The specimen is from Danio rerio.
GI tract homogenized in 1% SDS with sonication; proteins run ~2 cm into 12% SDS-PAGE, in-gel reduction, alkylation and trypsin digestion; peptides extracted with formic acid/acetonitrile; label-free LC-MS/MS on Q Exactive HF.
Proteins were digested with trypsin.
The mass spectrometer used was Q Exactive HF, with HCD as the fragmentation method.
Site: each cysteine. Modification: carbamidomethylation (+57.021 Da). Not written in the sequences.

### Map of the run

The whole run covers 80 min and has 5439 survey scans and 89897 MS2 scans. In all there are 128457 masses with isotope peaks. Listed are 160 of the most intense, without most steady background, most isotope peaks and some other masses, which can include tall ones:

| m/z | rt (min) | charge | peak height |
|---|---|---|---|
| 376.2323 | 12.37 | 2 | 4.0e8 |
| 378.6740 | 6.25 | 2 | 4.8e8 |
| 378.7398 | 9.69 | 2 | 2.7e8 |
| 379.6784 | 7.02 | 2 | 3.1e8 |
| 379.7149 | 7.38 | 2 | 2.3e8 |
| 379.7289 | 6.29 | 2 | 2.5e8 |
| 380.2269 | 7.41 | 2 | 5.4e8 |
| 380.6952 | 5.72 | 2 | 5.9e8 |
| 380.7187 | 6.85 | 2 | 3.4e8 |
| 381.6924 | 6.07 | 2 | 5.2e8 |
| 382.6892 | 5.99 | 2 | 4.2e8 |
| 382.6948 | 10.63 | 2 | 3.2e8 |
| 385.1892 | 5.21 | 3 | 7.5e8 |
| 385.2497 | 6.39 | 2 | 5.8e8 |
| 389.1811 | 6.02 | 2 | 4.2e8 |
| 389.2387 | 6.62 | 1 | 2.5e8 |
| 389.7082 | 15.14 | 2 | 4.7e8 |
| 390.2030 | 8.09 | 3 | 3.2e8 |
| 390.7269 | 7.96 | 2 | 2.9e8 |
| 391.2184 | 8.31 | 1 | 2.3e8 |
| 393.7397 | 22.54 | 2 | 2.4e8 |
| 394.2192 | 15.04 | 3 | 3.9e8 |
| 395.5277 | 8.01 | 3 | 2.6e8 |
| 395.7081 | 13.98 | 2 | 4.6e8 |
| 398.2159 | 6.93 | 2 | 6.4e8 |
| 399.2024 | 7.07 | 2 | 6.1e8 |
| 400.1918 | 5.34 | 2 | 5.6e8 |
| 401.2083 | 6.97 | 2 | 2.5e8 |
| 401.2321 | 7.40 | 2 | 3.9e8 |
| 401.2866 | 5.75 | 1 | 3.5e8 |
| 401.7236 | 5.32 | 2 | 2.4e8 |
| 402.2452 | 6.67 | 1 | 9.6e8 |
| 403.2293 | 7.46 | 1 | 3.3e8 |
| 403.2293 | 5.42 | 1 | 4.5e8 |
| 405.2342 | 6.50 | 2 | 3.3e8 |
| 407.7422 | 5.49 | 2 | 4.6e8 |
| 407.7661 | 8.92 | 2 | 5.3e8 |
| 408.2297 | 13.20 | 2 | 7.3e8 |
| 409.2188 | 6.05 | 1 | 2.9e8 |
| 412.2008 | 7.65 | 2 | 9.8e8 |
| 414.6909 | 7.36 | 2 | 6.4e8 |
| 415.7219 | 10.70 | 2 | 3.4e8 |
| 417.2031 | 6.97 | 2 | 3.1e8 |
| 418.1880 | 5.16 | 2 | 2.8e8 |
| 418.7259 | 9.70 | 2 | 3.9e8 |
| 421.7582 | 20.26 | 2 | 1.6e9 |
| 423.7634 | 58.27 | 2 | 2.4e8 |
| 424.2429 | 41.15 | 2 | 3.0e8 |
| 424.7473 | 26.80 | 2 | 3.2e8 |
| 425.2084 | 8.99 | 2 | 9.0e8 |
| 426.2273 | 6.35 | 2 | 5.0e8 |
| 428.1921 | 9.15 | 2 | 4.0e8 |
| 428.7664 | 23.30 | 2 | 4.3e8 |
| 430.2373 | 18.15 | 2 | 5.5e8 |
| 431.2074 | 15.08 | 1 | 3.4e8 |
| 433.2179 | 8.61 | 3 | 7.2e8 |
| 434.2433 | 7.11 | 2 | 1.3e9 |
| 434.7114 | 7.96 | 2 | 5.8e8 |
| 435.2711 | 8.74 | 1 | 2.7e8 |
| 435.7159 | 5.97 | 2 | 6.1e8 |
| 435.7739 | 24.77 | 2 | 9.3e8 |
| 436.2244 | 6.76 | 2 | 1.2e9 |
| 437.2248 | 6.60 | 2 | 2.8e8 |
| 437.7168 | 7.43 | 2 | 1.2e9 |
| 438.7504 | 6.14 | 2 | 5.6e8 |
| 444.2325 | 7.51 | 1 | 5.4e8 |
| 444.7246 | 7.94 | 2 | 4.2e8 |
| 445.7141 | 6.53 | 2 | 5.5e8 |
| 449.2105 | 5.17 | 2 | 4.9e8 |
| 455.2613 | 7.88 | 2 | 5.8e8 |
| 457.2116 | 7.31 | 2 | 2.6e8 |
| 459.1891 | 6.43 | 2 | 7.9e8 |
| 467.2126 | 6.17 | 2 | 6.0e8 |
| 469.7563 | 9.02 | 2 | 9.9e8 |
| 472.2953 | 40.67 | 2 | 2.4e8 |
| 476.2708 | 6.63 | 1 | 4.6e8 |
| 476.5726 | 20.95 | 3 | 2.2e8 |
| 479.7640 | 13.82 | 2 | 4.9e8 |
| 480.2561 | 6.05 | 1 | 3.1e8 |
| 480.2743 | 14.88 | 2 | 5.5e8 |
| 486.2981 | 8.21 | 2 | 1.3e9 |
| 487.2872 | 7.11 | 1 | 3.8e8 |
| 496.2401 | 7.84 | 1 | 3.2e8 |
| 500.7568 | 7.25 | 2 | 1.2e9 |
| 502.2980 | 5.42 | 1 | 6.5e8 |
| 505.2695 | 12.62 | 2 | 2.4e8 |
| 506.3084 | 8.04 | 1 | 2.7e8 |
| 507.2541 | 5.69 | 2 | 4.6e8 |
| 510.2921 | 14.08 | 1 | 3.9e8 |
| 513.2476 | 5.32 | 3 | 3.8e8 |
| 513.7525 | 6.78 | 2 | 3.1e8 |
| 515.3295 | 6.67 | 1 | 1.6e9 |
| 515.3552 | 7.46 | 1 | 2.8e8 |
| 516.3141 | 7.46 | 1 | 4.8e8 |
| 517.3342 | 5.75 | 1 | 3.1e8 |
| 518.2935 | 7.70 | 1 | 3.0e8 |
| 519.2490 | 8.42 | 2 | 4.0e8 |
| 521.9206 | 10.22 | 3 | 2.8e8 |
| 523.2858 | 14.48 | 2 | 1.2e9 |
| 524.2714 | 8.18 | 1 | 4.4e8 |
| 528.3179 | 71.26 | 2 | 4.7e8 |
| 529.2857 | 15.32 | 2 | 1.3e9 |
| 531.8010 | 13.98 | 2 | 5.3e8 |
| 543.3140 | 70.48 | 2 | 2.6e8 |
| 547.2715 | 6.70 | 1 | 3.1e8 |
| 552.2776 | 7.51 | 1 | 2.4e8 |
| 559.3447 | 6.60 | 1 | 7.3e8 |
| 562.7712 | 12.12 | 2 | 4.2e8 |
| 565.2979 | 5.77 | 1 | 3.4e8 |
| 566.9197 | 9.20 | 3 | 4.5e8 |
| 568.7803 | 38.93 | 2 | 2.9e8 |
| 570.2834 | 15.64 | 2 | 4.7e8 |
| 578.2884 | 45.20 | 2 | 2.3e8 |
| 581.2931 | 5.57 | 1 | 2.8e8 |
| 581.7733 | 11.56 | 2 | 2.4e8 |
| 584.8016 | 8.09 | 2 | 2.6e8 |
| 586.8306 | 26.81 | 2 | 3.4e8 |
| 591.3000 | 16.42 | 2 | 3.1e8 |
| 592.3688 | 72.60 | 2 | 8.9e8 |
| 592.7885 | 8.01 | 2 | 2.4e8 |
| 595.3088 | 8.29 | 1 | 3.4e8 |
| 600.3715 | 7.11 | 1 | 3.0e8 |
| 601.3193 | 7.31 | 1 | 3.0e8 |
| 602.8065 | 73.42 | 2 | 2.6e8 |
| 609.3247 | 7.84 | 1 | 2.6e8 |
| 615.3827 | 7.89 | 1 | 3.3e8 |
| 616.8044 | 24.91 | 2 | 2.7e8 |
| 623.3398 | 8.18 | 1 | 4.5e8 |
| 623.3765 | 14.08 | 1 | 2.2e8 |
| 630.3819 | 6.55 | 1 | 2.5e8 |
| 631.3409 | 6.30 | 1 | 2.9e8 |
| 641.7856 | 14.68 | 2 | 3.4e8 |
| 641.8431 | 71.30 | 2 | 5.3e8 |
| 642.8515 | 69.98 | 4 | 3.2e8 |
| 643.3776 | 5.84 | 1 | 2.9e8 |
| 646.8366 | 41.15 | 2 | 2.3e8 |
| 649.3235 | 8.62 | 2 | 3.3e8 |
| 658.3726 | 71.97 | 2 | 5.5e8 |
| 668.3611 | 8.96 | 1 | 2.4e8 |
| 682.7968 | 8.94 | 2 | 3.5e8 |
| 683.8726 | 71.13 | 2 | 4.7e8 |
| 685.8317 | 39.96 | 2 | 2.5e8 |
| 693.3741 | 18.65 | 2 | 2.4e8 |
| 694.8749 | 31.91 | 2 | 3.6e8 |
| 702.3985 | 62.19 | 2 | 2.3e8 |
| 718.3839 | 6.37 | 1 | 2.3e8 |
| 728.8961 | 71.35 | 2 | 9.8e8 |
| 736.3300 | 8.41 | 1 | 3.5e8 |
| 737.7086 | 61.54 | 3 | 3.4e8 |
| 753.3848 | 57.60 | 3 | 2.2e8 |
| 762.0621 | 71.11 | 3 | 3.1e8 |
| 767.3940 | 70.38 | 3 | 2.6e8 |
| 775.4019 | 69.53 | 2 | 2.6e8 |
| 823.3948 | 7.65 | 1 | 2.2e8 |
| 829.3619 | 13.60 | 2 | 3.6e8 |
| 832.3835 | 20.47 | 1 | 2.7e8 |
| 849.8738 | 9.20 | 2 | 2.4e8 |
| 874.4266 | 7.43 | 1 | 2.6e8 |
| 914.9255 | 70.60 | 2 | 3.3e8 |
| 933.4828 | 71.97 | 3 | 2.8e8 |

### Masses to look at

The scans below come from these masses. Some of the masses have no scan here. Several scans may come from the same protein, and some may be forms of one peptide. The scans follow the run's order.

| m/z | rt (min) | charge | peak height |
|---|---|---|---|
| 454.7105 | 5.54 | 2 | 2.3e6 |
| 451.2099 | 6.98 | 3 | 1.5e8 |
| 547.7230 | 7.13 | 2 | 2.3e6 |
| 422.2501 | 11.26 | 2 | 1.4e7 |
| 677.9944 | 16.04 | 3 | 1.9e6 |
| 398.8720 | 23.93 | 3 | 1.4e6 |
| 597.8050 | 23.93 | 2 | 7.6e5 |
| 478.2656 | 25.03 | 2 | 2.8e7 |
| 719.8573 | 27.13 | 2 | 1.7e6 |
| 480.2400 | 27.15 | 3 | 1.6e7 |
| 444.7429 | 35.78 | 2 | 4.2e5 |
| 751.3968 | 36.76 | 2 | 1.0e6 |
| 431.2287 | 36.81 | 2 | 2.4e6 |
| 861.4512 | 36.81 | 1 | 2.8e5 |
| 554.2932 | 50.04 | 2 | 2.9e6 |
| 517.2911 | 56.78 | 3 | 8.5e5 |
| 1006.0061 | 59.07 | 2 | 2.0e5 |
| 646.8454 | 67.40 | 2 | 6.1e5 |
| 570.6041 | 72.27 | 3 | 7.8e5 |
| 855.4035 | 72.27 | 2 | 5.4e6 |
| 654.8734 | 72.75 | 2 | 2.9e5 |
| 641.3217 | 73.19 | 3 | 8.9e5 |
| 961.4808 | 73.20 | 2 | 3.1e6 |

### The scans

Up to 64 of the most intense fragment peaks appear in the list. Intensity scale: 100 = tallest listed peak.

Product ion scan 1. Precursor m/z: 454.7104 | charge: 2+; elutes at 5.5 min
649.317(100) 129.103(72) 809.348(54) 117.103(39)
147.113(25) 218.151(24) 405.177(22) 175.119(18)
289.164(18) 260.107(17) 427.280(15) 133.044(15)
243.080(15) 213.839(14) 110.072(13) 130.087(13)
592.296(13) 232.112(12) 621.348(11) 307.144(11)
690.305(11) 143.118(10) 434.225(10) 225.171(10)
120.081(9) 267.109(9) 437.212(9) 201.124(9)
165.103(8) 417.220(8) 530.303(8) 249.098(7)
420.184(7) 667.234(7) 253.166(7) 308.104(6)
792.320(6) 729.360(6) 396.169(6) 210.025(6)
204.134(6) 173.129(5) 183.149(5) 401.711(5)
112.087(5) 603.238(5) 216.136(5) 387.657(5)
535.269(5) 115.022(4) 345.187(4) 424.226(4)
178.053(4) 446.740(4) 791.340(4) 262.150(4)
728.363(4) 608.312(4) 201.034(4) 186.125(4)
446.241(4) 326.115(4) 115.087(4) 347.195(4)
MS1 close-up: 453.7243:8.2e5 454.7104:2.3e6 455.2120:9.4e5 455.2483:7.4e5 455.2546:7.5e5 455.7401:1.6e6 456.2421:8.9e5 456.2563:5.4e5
Proposed peptide: VCGGTSEAK
P(correct): 0.99
Also possible: none close
From: Cystatin-B (cst14a.2, A7MCL7)
Fragment matches:
147.113: y1
218.151: y2
347.195: y3
434.225: y4
535.269: y5
592.296: y6
649.317: y7
809.348: y8
405.177: y8++
260.107: b2
129.103: y1-H2O
130.087: y1-NH3
201.124: y2-NH3
791.340: y8-H2O
792.320: y8-NH3
396.169: y8-H2O++
232.112: a2
133.044: imm C(cam)

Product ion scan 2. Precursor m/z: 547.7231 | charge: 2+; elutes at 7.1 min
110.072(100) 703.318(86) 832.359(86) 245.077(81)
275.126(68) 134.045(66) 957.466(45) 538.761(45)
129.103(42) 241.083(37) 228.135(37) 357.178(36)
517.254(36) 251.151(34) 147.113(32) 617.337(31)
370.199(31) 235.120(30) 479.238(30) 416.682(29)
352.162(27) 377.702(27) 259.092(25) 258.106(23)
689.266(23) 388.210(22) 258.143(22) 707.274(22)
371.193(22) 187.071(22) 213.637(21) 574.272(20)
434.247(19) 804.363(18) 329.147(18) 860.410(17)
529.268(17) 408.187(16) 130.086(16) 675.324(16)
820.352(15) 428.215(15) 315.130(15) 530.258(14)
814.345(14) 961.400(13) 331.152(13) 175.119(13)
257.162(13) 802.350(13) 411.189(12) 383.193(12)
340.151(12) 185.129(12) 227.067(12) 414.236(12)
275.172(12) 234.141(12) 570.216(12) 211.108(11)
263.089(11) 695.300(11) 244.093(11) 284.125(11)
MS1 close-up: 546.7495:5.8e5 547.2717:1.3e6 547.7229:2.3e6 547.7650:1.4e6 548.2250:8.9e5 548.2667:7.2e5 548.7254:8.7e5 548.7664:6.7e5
Proposed peptide: HHLEGEEED
P(correct): 0.99
Also possible: none close
From: Calcium-transporting ATPase (atp2a3, A0A2R8QJH4)
Fragment matches:
134.045: y1
263.089: y2
275.126: b2
388.210: b3
517.254: b4
574.272: b5
703.318: b6
352.162: b6++
832.359: b7
416.682: b7++
961.400: b8
245.077: y2-H2O
370.199: b3-H2O
814.345: b7-H2O
675.324: a6
804.363: a7
187.071: internal EG
241.083: internal EE-H2O
251.151: internal HL
259.092: internal EE
110.072: imm H

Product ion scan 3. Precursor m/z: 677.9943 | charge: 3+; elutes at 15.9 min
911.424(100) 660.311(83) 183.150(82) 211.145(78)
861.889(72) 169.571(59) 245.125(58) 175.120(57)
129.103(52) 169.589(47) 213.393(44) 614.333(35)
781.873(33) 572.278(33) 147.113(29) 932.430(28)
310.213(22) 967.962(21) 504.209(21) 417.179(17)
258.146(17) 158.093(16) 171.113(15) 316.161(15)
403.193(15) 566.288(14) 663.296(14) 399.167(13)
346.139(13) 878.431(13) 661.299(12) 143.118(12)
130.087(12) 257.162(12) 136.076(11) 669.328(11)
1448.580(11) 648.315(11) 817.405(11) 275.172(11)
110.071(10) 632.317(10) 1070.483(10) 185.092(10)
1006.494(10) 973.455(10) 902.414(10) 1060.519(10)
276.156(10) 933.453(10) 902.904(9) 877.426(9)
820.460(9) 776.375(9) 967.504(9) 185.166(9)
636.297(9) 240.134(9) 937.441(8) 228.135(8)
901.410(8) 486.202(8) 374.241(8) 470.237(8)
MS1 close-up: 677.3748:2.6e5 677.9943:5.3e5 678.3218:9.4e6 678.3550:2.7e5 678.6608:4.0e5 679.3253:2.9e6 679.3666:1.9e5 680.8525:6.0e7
Proposed peptide: PLVCGGTSEAKDANEEVQK
P(correct): 0.99
Also possible: none close
From: Cystatin-B (cst14a.2, A7MCL7)
Fragment matches:
147.113: y1
275.172: y2
374.241: y3
817.405: y7
932.430: y8
1060.519: y9
566.288: y10++
781.873: y15++
861.889: y16++
911.424: y17++
967.962: y18++
211.145: b2
310.213: b3
901.410: b9
129.103: y1-H2O
130.087: y1-NH3
257.162: y2-H2O
258.146: y2-NH3
902.414: y17-H2O++
902.904: y17-NH3++
183.150: a2
228.135: internal VQ

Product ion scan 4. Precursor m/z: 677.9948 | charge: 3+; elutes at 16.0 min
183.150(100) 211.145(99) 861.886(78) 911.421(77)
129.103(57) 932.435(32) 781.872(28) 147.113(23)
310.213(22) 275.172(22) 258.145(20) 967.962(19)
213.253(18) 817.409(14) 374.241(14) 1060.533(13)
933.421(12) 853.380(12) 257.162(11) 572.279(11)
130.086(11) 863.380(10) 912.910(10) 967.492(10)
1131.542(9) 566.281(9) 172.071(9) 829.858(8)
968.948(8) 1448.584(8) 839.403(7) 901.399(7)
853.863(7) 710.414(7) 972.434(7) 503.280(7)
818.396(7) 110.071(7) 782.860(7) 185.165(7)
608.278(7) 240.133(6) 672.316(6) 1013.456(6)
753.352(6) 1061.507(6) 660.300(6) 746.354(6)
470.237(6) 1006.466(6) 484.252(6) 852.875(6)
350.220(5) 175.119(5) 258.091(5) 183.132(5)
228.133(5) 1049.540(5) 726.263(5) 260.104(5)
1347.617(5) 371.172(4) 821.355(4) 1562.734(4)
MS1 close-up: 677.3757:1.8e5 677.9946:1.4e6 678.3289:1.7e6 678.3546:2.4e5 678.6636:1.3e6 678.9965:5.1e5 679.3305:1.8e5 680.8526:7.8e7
Same precursor as scan 3 and at about the same time. The peaks in common include that scan's y7, y8, y9, y10++, y15++, y16++, y17++ and y18++.
Proposed peptide: PLVCGGTSEAKDANEEVQK
P(correct): 0.99
Also possible: none close
From: Cystatin-B (cst14a.2, A7MCL7)
Fragment matches:
147.113: y1
275.172: y2
374.241: y3
503.280: y4
746.354: y6
817.409: y7
932.435: y8
1060.533: y9
1131.542: y10
566.281: y10++
1347.617: y12
753.352: y14++
1562.734: y15
781.872: y15++
861.886: y16++
911.421: y17++
967.962: y18++
211.145: b2
310.213: b3
470.237: b4
901.399: b9
972.434: b10
608.278: b12++
829.858: b16++
129.103: y1-H2O
130.086: y1-NH3
257.162: y2-H2O
258.145: y2-NH3
852.875: y16-H2O++
853.380: y16-NH3++
821.355: b16-NH3++
183.150: a2
672.316: parent-NH3+++
228.133: internal VQ
260.104: internal VC

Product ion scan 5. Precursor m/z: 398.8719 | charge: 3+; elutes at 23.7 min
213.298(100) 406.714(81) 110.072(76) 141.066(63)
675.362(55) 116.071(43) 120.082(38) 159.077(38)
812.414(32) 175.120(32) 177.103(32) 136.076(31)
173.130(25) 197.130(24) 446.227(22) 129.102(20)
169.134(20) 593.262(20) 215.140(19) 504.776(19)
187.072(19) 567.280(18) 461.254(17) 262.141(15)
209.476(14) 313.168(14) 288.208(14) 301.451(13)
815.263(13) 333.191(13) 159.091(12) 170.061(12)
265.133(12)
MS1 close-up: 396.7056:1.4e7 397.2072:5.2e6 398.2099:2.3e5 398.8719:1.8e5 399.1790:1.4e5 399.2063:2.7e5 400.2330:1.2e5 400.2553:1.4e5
Proposed peptide: ADPVHGGSWIR
P(correct): 0.99
Also possible: none close
From: Calcium-transporting ATPase (atp2a3, A0A2R8QJH4)
Fragment matches:
175.120: y1
288.208: y2
675.362: y6
812.414: y7
406.714: y7++
504.776: y9++
187.072: b2
159.077: a2
110.072: imm H
159.091: imm W

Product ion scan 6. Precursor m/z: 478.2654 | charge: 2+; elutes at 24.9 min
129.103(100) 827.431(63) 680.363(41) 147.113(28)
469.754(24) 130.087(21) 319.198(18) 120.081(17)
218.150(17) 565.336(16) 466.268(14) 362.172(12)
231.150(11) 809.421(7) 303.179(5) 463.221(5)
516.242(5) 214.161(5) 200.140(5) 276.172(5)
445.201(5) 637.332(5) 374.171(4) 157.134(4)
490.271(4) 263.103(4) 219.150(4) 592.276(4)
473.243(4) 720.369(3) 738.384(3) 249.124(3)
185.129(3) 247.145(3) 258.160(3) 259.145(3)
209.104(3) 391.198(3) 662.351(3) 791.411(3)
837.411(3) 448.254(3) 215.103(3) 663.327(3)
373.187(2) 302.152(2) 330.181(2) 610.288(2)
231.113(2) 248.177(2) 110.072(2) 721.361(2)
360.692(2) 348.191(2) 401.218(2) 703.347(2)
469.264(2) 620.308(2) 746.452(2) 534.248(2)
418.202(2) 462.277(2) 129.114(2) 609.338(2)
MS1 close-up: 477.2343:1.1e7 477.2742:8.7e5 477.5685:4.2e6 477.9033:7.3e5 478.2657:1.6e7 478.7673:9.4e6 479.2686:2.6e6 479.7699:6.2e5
Proposed peptide: KFDVFTAK
P(correct): 0.99
Also possible: none close
From: Cystatin-B (cst14a.2, A7MCL7)
Fragment matches:
147.113: y1
218.150: y2
319.198: y3
466.268: y4
565.336: y5
680.363: y6
827.431: y7
276.172: b2
391.198: b3
490.271: b4
637.332: b5
738.384: b6
809.421: b7
129.103: y1-H2O
130.087: y1-NH3
200.140: y2-H2O
448.254: y4-H2O
662.351: y6-H2O
258.160: b2-H2O
259.145: b2-NH3
373.187: b3-H2O
374.171: b3-NH3
473.243: b4-NH3
620.308: b5-NH3
720.369: b6-H2O
721.361: b6-NH3
360.692: b6-H2O++
791.411: b7-H2O
248.177: a2
609.338: a5
469.264: parent-H2O++
469.754: parent-NH3++
215.103: internal DV
219.150: internal VF-CO
231.113: internal FT-H2O
247.145: internal VF
249.124: internal FT
263.103: internal FD
330.181: internal VFT-H2O
348.191: internal VFT
362.172: internal FDV
463.221: internal DVFT
120.081: imm F

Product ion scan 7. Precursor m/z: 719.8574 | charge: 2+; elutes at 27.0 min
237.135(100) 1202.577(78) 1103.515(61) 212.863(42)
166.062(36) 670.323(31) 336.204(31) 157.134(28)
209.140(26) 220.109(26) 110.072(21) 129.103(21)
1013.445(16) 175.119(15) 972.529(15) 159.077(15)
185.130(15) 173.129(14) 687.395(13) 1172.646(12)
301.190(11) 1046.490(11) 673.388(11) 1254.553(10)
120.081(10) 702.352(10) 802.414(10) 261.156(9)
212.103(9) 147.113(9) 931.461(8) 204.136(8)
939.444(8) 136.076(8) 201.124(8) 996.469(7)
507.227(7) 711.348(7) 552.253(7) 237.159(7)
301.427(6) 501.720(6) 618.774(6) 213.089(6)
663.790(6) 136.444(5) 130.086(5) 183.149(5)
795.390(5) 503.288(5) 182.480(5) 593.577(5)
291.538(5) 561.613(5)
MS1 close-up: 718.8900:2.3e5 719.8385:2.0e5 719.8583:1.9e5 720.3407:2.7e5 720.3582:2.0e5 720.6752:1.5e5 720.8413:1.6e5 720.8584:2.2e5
Proposed peptide: VHVGDEDYVHLR
P(correct): 0.99
Also possible: none close
From: Cystatin-B (cst14a.2, A7MCL7)
Fragment matches:
175.119: y1
687.395: y5
802.414: y6
931.461: y7
1046.490: y8
1103.515: y9
552.253: y9++
1202.577: y10
670.323: y11++
237.135: b2
336.204: b3
209.140: a2
711.348: parent-NH3++
110.072: imm H
136.076: imm Y

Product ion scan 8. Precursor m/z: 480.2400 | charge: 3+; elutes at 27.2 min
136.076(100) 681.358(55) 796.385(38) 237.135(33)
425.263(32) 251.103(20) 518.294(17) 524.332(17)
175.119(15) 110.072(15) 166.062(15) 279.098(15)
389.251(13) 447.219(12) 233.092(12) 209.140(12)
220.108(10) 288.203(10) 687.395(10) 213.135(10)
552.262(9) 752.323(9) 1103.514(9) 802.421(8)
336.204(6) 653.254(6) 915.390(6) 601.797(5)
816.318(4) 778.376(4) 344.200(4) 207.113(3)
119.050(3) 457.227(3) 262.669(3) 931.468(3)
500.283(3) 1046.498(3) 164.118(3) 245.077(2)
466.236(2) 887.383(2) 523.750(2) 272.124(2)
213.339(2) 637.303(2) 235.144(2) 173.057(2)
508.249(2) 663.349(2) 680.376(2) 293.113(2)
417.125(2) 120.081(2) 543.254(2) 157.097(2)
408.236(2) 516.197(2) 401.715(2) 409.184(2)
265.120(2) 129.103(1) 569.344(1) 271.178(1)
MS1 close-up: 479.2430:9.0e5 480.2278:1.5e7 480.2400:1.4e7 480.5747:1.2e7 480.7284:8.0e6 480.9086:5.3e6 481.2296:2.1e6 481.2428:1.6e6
The same neutral mass as scan 7, in a different charge state and at about the same time. Recurring here: scan 7's b3, y1, y5, y6, y7, y8, y9 and y9++.
Proposed peptide: VHVGDEDYVHLR
P(correct): 0.99
Also possible: none close
From: Cystatin-B (cst14a.2, A7MCL7)
Fragment matches:
175.119: y1
288.203: y2
425.263: y3
213.135: y3++
524.332: y4
262.669: y4++
687.395: y5
344.200: y5++
802.421: y6
401.715: y6++
931.468: y7
466.236: y7++
1046.498: y8
523.750: y8++
1103.514: y9
552.262: y9++
601.797: y10++
447.219: y11+++
237.135: b2
336.204: b3
508.249: b5
752.323: b7
915.390: b8
271.178: y2-NH3
408.236: y3-NH3
457.227: y7-H2O++
543.254: y9-H2O++
209.140: a2
129.103: internal VG-CO
157.097: internal VG
173.057: internal GD
245.077: internal DE
251.103: internal DY-CO
272.124: internal VGD
279.098: internal DY
409.184: internal HVGD
417.125: internal GDED
110.072: imm H
136.076: imm Y

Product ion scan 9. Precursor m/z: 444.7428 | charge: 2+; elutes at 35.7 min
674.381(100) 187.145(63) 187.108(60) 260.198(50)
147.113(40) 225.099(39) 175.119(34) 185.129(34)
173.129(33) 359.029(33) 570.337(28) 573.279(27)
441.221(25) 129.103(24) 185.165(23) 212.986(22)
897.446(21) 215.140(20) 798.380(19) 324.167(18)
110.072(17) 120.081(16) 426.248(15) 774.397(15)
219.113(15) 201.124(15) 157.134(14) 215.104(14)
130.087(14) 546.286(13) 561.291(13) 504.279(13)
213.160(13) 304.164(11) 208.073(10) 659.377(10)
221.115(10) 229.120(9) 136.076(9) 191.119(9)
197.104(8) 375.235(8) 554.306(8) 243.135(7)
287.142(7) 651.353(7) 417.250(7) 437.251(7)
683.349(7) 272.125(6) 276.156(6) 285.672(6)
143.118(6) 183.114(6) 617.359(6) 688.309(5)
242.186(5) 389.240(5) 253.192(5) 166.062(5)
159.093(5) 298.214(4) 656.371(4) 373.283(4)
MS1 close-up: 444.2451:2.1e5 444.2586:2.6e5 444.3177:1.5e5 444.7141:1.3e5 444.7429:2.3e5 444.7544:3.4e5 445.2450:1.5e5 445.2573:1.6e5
Proposed peptide: DVGLESLR
P(correct): 0.95
Also possible: none close
From: Iron-sulfur clusters transporter ABCB7, mitochondrial (abcb7, E7F6F7)
Fragment matches:
175.119: y1
375.235: y3
504.279: y4
617.359: y5
674.381: y6
215.104: b2
272.125: b3
656.371: y6-H2O
187.108: a2

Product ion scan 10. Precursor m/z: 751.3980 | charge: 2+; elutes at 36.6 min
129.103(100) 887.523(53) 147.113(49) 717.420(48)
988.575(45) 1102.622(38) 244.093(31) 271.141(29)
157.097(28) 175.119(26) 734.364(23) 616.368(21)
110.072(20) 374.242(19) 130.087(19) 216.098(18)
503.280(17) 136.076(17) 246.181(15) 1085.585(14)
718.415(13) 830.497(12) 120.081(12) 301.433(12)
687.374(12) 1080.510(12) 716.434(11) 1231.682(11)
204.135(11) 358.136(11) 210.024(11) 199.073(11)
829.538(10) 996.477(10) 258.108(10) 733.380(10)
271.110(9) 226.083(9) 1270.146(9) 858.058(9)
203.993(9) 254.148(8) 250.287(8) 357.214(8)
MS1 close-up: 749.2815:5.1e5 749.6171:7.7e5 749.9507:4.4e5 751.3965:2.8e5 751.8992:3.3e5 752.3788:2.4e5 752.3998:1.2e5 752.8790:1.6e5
Proposed peptide: GVNENTGLTLEQVK
P(correct): 0.99
Also possible: none close
From: Calcium-transporting ATPase (atp2a3, A0A2R8QJH4)
Fragment matches:
147.113: y1
246.181: y2
374.242: y3
503.280: y4
616.368: y5
717.420: y6
830.497: y7
887.523: y8
988.575: y9
1102.622: y10
157.097: b2
271.141: b3
130.087: y1-NH3
357.214: y3-NH3
1085.585: y10-NH3
129.103: a2
216.098: internal NT
226.083: internal NE-H2O
244.093: internal NE
258.108: internal EQ
358.136: internal NEN

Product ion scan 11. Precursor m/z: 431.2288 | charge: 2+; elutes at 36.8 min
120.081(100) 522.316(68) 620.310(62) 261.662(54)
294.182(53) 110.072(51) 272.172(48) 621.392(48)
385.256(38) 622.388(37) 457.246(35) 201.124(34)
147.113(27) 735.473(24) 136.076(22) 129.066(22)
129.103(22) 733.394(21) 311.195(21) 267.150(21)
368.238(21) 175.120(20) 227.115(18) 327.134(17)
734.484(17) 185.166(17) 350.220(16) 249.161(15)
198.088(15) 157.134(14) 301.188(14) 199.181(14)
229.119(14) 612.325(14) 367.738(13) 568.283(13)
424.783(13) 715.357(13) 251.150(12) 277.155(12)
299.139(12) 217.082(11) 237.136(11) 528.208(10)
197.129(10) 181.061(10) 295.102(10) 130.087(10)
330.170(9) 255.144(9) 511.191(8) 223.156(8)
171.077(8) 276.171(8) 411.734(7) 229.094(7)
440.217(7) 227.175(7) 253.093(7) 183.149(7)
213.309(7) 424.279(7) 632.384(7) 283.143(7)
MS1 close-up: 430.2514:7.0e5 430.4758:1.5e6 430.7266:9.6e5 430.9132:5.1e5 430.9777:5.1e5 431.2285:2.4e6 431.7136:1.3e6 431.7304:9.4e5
Proposed peptide: GAIYYFK
P(correct): 0.99
Also possible: none close
From: Calcium-transporting ATPase (atp2a3, A0A2R8QJH4)
Fragment matches:
147.113: y1
294.182: y2
457.246: y3
620.310: y4
733.394: y5
129.066: b2
568.283: b5
129.103: y1-H2O
130.087: y1-NH3
276.171: y2-H2O
277.155: y2-NH3
440.217: y3-NH3
120.081: imm F
136.076: imm Y

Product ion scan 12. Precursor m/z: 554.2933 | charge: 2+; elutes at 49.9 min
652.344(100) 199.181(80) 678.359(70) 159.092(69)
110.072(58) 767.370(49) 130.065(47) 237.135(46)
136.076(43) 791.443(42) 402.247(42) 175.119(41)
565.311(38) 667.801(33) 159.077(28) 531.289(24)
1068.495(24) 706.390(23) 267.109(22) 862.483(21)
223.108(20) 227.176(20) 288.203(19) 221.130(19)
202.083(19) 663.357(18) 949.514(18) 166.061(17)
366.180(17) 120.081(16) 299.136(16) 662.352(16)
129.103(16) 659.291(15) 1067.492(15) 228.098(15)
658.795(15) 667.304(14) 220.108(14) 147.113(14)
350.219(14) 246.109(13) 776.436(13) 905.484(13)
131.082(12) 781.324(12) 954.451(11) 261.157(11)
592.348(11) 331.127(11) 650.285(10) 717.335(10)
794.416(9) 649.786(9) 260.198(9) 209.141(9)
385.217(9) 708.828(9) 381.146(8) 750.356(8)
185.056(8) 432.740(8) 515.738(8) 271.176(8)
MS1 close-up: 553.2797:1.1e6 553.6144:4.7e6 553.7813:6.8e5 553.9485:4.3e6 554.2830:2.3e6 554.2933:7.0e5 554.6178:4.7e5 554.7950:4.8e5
Proposed peptide: TGSALFNELR
P(correct): 0.98
Also possible: none close
From: Iron-sulfur clusters transporter ABCB7, mitochondrial (abcb7, E7F6F7)
Fragment matches:
175.119: y1
288.203: y2
531.289: y4
678.359: y5
791.443: y6
862.483: y7
949.514: y8
159.077: b2
246.109: b3
271.176: y2-NH3
228.098: b3-H2O
299.136: b4-H2O
131.082: a2
120.081: imm F
Probable second peptide in the scan: IIVHENWDSYNIR [z=3] - b2 227.176, y3 402.247, y4 565.311, b5 592.348, y5 652.344, b6 706.390, y6 767.370, y8 1067.492

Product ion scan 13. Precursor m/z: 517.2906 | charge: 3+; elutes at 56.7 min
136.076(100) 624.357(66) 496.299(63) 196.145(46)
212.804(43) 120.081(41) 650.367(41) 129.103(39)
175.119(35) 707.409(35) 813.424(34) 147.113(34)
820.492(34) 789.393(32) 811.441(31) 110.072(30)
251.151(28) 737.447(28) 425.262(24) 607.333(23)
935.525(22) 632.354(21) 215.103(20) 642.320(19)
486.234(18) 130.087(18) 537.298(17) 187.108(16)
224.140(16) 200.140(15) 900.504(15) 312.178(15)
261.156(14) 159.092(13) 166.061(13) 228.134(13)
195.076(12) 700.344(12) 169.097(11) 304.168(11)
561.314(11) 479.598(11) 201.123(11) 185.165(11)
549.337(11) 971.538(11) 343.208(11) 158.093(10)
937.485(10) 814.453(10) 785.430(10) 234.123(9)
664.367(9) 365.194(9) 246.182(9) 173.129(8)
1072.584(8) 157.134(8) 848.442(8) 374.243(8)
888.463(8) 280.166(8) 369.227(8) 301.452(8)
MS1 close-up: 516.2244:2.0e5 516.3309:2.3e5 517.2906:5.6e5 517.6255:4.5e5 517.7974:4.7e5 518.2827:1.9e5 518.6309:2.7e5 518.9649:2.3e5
Proposed peptide: IHNLTAYLQALHR
P(correct): 0.99
Also possible: none close
From: Vacuolar protein sorting-associated protein 11 homolog (vps11, A0AB32TWK3)
Fragment matches:
175.119: y1
312.178: y2
425.262: y3
496.299: y4
624.357: y5
737.447: y6
369.227: y6++
900.504: y7
971.538: y8
1072.584: y9
479.598: y12+++
251.151: b2
365.194: b3
650.367: b6
813.424: b7
158.093: y1-NH3
607.333: y5-NH3
304.168: y5-NH3++
561.314: b5-H2O
632.354: b6-H2O
785.430: a7
200.140: internal NL-CO
228.134: internal NL
110.072: imm H
136.076: imm Y
Probable second peptide in the scan: VDLGLYLNK [z=2] - y1 147.113, b2 215.103, y2 261.156, y3 374.243, y6 707.409, y7 820.492, y8 935.525

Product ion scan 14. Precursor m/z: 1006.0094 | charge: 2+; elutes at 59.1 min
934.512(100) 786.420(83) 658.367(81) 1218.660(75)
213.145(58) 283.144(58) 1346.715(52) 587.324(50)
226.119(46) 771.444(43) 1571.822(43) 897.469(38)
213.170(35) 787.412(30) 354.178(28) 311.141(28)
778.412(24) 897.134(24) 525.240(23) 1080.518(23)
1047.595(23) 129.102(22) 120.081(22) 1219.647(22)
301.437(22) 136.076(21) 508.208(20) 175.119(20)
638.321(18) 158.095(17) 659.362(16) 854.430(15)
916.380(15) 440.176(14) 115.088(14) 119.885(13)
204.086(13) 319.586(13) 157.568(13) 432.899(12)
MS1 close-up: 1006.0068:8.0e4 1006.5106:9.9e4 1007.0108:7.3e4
Proposed peptide: FYEPQQGNIYIAGQNIR
P(correct): 0.99
Also possible: none close
From: Iron-sulfur clusters transporter ABCB7, mitochondrial (abcb7, E7F6F7)
Fragment matches:
175.119: y1
587.324: y5
658.367: y6
771.444: y7
934.512: y8
1047.595: y9
1218.660: y11
1346.715: y12
1571.822: y14
786.420: y14++
311.141: b2
440.176: b3
158.095: y1-NH3
283.144: a2
226.119: internal PQ
354.178: internal PQQ
525.240: internal PQQGN
638.321: internal PQQGNI
120.081: imm F
136.076: imm Y

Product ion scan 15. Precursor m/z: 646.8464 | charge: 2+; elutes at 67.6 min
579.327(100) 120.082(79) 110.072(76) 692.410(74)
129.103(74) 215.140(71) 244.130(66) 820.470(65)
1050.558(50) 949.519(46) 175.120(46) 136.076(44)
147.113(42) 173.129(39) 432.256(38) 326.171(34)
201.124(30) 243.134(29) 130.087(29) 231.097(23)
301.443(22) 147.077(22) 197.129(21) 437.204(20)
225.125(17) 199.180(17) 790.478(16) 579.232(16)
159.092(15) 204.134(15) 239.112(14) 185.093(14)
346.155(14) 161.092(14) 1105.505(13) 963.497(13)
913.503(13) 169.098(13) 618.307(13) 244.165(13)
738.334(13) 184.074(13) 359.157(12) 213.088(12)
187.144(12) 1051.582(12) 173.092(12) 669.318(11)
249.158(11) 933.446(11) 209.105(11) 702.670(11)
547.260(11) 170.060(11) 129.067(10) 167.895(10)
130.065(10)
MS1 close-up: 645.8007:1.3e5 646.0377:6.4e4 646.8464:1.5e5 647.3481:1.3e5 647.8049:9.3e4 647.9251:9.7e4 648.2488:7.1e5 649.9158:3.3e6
Proposed peptide: ELTEQIFSGLR
P(correct): 0.99
Also possible: none close
From: Toll-like receptor 3 (tlr3, Q32PW5)
Fragment matches:
175.120: y1
432.256: y4
579.327: y5
692.410: y6
820.470: y7
949.519: y8
1050.558: y9
243.134: b2
225.125: b2-H2O
326.171: b3-H2O
215.140: a2
213.088: internal TE-H2O
231.097: internal TE
359.157: internal TEQ
120.082: imm F

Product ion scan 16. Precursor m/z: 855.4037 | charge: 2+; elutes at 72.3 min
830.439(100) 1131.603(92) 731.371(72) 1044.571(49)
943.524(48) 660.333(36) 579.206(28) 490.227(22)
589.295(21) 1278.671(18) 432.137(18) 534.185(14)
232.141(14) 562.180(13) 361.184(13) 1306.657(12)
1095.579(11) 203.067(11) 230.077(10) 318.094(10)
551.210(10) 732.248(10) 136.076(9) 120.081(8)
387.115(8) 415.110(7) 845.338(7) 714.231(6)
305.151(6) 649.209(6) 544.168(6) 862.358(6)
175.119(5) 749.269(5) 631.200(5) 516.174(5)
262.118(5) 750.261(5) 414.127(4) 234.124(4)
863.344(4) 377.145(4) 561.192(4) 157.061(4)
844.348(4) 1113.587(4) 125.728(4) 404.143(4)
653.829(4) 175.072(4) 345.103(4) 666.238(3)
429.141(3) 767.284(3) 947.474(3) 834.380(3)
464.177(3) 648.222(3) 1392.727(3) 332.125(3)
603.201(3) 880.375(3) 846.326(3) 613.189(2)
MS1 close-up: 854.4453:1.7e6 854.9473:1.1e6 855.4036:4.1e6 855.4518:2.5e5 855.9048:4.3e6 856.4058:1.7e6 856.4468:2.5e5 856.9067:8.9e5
Proposed peptide: SDDNFSTIVAAVEEGR
P(correct): 0.99
Also possible: none close
From: Calcium-transporting ATPase (atp2a3, A0A2R8QJH4)
Fragment matches:
175.119: y1
232.141: y2
361.184: y3
490.227: y4
589.295: y5
660.333: y6
731.371: y7
830.439: y8
943.524: y9
1044.571: y10
1131.603: y11
1278.671: y12
1392.727: y13
203.067: b2
318.094: b3
432.137: b4
579.206: b5
666.238: b6
767.284: b7
880.375: b8
1113.587: y11-H2O
414.127: b4-H2O
415.110: b4-NH3
561.192: b5-H2O
562.180: b5-NH3
648.222: b6-H2O
649.209: b6-NH3
749.269: b7-H2O
750.261: b7-NH3
862.358: b8-H2O
863.344: b8-NH3
175.072: a2
404.143: a4
551.210: a5
230.077: internal DN
234.124: internal NF-CO
262.118: internal NF
345.103: internal DDN
377.145: internal DNF
464.177: internal DNFS
120.081: imm F

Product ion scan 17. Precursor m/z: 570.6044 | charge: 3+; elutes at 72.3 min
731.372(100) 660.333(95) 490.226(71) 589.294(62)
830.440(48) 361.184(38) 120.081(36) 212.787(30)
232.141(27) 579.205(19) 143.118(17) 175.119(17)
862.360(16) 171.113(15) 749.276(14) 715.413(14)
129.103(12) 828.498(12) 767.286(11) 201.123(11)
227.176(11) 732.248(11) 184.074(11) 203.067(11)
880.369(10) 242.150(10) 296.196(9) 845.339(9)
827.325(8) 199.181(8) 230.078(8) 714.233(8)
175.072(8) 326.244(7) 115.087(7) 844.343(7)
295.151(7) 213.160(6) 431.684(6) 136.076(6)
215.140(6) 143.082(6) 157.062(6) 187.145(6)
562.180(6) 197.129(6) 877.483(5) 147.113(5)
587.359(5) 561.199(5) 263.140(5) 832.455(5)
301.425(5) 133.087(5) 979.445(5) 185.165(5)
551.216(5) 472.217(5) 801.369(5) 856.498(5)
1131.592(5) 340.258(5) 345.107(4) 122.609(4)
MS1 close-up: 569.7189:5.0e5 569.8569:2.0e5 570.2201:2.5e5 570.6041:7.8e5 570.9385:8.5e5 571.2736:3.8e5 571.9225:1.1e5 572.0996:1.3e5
Same neutral mass as scan 16, at another charge and at about the same time. Shared peaks include scan 16's y2, y3, y4, y5, y6, y7, y8 and y11.
Proposed peptide: SDDNFSTIVAAVEEGR
P(correct): 0.99
Also possible: none close
From: Calcium-transporting ATPase (atp2a3, A0A2R8QJH4)
Fragment matches:
175.119: y1
232.141: y2
361.184: y3
490.226: y4
589.294: y5
295.151: y5++
660.333: y6
731.372: y7
830.440: y8
1131.592: y11
203.067: b2
579.205: b5
767.286: b7
880.369: b8
979.445: b9
472.217: y4-H2O
561.199: b5-H2O
562.180: b5-NH3
749.276: b7-H2O
862.360: b8-H2O
175.072: a2
115.087: internal AA-CO
143.082: internal AA
143.118: internal VA-CO
171.113: internal VA
185.165: internal IV-CO
187.145: internal TI-CO
197.129: internal TI-H2O
213.160: internal IV
215.140: internal TI
230.078: internal DN
242.150: internal VAA
345.107: internal DDN
120.081: imm F

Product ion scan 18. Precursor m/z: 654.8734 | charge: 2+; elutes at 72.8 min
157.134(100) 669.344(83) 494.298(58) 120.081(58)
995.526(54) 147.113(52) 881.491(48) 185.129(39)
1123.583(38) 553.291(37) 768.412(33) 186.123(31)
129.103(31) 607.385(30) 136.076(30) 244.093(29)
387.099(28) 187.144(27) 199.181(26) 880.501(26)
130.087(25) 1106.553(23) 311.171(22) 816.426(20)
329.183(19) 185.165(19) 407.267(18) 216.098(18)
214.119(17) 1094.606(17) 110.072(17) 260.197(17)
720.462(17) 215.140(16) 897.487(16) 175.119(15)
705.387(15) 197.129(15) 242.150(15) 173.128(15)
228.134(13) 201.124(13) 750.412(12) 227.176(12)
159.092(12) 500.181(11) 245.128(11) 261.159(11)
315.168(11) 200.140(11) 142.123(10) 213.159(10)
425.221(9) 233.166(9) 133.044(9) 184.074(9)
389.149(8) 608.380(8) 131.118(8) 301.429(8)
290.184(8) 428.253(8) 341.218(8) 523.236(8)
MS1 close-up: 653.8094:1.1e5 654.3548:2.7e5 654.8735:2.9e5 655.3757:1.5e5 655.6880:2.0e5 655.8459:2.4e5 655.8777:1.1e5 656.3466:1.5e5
Proposed peptide: ITNVIVPFMFK
P(correct): 0.99
Also possible: none close
From: a variant or close relative of Iron-sulfur clusters transporter ABCB7, mitochondrial (abcb7, E7F6F7)
Fragment matches:
147.113: y1
425.221: y3
669.344: y5
768.412: y6
881.491: y7
1094.606: y9
215.140: b2
329.183: b3
428.253: b4
129.103: y1-H2O
130.087: y1-NH3
197.129: b2-H2O
311.171: b3-H2O
187.144: a2
315.168: internal TNV
523.236: internal PFMF
120.081: imm F
Probable second peptide in the scan: ALQDCLLSFIK [z=2] - b2 185.129, y2 260.197, y3 407.267, y4 494.298, y5 607.385, y6 720.462, y7 880.501, y8 995.526, y9 1123.583

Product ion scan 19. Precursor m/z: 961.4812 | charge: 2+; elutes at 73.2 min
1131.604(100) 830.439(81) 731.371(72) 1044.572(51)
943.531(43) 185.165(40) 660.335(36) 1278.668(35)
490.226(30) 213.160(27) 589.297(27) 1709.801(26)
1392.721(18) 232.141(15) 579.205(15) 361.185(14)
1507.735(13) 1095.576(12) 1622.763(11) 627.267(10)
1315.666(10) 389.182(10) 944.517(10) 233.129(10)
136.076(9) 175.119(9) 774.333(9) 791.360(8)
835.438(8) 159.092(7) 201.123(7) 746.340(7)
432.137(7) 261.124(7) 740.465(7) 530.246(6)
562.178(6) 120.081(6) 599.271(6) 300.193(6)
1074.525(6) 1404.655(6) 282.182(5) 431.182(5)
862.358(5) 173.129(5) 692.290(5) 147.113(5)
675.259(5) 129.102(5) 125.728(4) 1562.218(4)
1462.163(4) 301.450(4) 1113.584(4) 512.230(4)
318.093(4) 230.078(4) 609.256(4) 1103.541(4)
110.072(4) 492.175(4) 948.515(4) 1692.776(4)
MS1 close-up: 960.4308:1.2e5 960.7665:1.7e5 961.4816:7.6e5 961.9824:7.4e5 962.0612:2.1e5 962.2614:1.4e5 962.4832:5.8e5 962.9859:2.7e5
Against scan 16, this peptide measures about 212.15 Da heavier. The peaks in common include scan 16's y6, y7, y8, y9, y10, y11, y12 and y13. Shifted by that mass: scan 16's b3 to 530.246 (b5 here), b5 to 791.360 (b7 here).
Proposed peptide: VLSDDNFSTIVAAVEEGR
P(correct): 0.99
Also possible: none close
From: Calcium-transporting ATPase (atp2a3, A0A2R8QJH4)
Fragment matches:
175.119: y1
232.141: y2
361.185: y3
490.226: y4
589.297: y5
660.335: y6
731.371: y7
830.439: y8
943.531: y9
1044.572: y10
1131.604: y11
1278.668: y12
1392.721: y13
1507.735: y14
1622.763: y15
1709.801: y16
213.160: b2
300.193: b3
530.246: b5
791.360: b7
1113.584: y11-H2O
1692.776: y16-NH3
282.182: b3-H2O
512.230: b5-H2O
627.267: b6-NH3
774.333: b7-NH3
1074.525: b10-H2O
1315.666: b13-H2O
185.165: a2
173.129: internal LS-CO
201.123: internal LS
230.078: internal DN
318.093: internal SDD
431.182: internal LSDD
432.137: internal SDDN
492.175: internal DDNF
120.081: imm F

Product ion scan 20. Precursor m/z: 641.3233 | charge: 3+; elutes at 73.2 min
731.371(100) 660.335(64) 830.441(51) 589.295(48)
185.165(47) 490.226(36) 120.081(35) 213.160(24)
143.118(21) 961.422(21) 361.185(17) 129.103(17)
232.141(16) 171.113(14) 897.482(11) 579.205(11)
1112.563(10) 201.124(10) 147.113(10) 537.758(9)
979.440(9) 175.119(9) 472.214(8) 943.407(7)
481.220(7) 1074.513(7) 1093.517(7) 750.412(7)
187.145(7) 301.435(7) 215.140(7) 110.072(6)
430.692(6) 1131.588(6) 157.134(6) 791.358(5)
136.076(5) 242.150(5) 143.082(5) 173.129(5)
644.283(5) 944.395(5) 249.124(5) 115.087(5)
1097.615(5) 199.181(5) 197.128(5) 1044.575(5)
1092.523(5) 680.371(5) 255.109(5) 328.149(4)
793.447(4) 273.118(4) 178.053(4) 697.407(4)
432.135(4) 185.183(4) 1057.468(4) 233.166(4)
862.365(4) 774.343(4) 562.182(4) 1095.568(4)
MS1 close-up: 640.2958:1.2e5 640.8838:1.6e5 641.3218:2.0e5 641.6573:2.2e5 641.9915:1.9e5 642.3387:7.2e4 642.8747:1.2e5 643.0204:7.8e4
Same neutral mass as scan 19, in a different charge state and at about the same time. Shared peaks include that scan's y2, y3, y4, y5, y6, y7, y8 and y10.
Proposed peptide: VLSDDNFSTIVAAVEEGR
P(correct): 0.99
Also possible: none close
From: Calcium-transporting ATPase (atp2a3, A0A2R8QJH4)
Fragment matches:
175.119: y1
232.141: y2
361.185: y3
490.226: y4
589.295: y5
660.335: y6
731.371: y7
830.441: y8
1044.575: y10
213.160: b2
791.358: b7
979.440: b9
1092.523: b10
472.214: y4-H2O
961.422: b9-H2O
1074.513: b10-H2O
185.165: a2
115.087: internal AA-CO
143.082: internal AA
143.118: internal VA-CO
171.113: internal VA
173.129: internal LS-CO
187.145: internal TI-CO
197.128: internal TI-H2O
201.124: internal LS
215.140: internal TI
242.150: internal VAA
432.135: internal SDDN
120.081: imm F

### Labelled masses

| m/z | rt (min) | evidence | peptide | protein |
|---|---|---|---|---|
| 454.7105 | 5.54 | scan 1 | VCGGTSEAK | cst14a.2 |
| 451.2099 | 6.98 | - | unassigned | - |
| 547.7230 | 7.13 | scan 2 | HHLEGEEED | atp2a3 |
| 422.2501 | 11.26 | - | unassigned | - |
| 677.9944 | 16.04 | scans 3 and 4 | PLVCGGTSEAKDANEEVQK | cst14a.2 |
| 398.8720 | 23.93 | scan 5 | ADPVHGGSWIR | atp2a3 |
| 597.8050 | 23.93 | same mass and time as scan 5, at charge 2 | ADPVHGGSWIR | atp2a3 |
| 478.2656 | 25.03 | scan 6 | KFDVFTAK | cst14a.2 |
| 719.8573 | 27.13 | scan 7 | VHVGDEDYVHLR | cst14a.2 |
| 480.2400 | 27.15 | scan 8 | VHVGDEDYVHLR | cst14a.2 |
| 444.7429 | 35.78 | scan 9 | DVGLESLR | abcb7 |
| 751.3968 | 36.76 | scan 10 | GVNENTGLTLEQVK | atp2a3 |
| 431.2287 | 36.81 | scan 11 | GAIYYFK | atp2a3 |
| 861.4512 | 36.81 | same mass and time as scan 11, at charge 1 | GAIYYFK | atp2a3 |
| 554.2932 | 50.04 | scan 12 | TGSALFNELR | abcb7 |
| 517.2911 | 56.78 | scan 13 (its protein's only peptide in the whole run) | IHNLTAYLQALHR | vps11 (rests on one peptide) |
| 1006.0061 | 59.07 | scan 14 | FYEPQQGNIYIAGQNIR | abcb7 |
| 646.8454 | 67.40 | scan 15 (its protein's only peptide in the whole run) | ELTEQIFSGLR | tlr3 (rests on one peptide) |
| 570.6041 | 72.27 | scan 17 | SDDNFSTIVAAVEEGR | atp2a3 |
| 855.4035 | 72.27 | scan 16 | SDDNFSTIVAAVEEGR | atp2a3 |
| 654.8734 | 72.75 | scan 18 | ITNVIVPFMFK | a variant or close relative of abcb7 |
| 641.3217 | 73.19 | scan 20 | VLSDDNFSTIVAAVEEGR | atp2a3 |
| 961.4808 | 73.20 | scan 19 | VLSDDNFSTIVAAVEEGR | atp2a3 |

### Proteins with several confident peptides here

- Scans 1, 3, 4, 6, 7 and 8: 4 peptides of Cystatin-B (cst14a.2, A7MCL7). These scans cover residues 2-20, 36-43 and 59-70 of its 100 residues.
- Scans 2, 5, 10, 11, 16, 17, 19 and 20: 6 peptides of Calcium-transporting ATPase (atp2a3, A0A2R8QJH4). These scans cover residues 17-30, 280-297, 731-748 and 987-995 of its 1005 residues.
- Scans 9, 12, 14 and 18: 4 peptides of Iron-sulfur clusters transporter ABCB7, mitochondrial (abcb7, E7F6F7) or of its close relatives.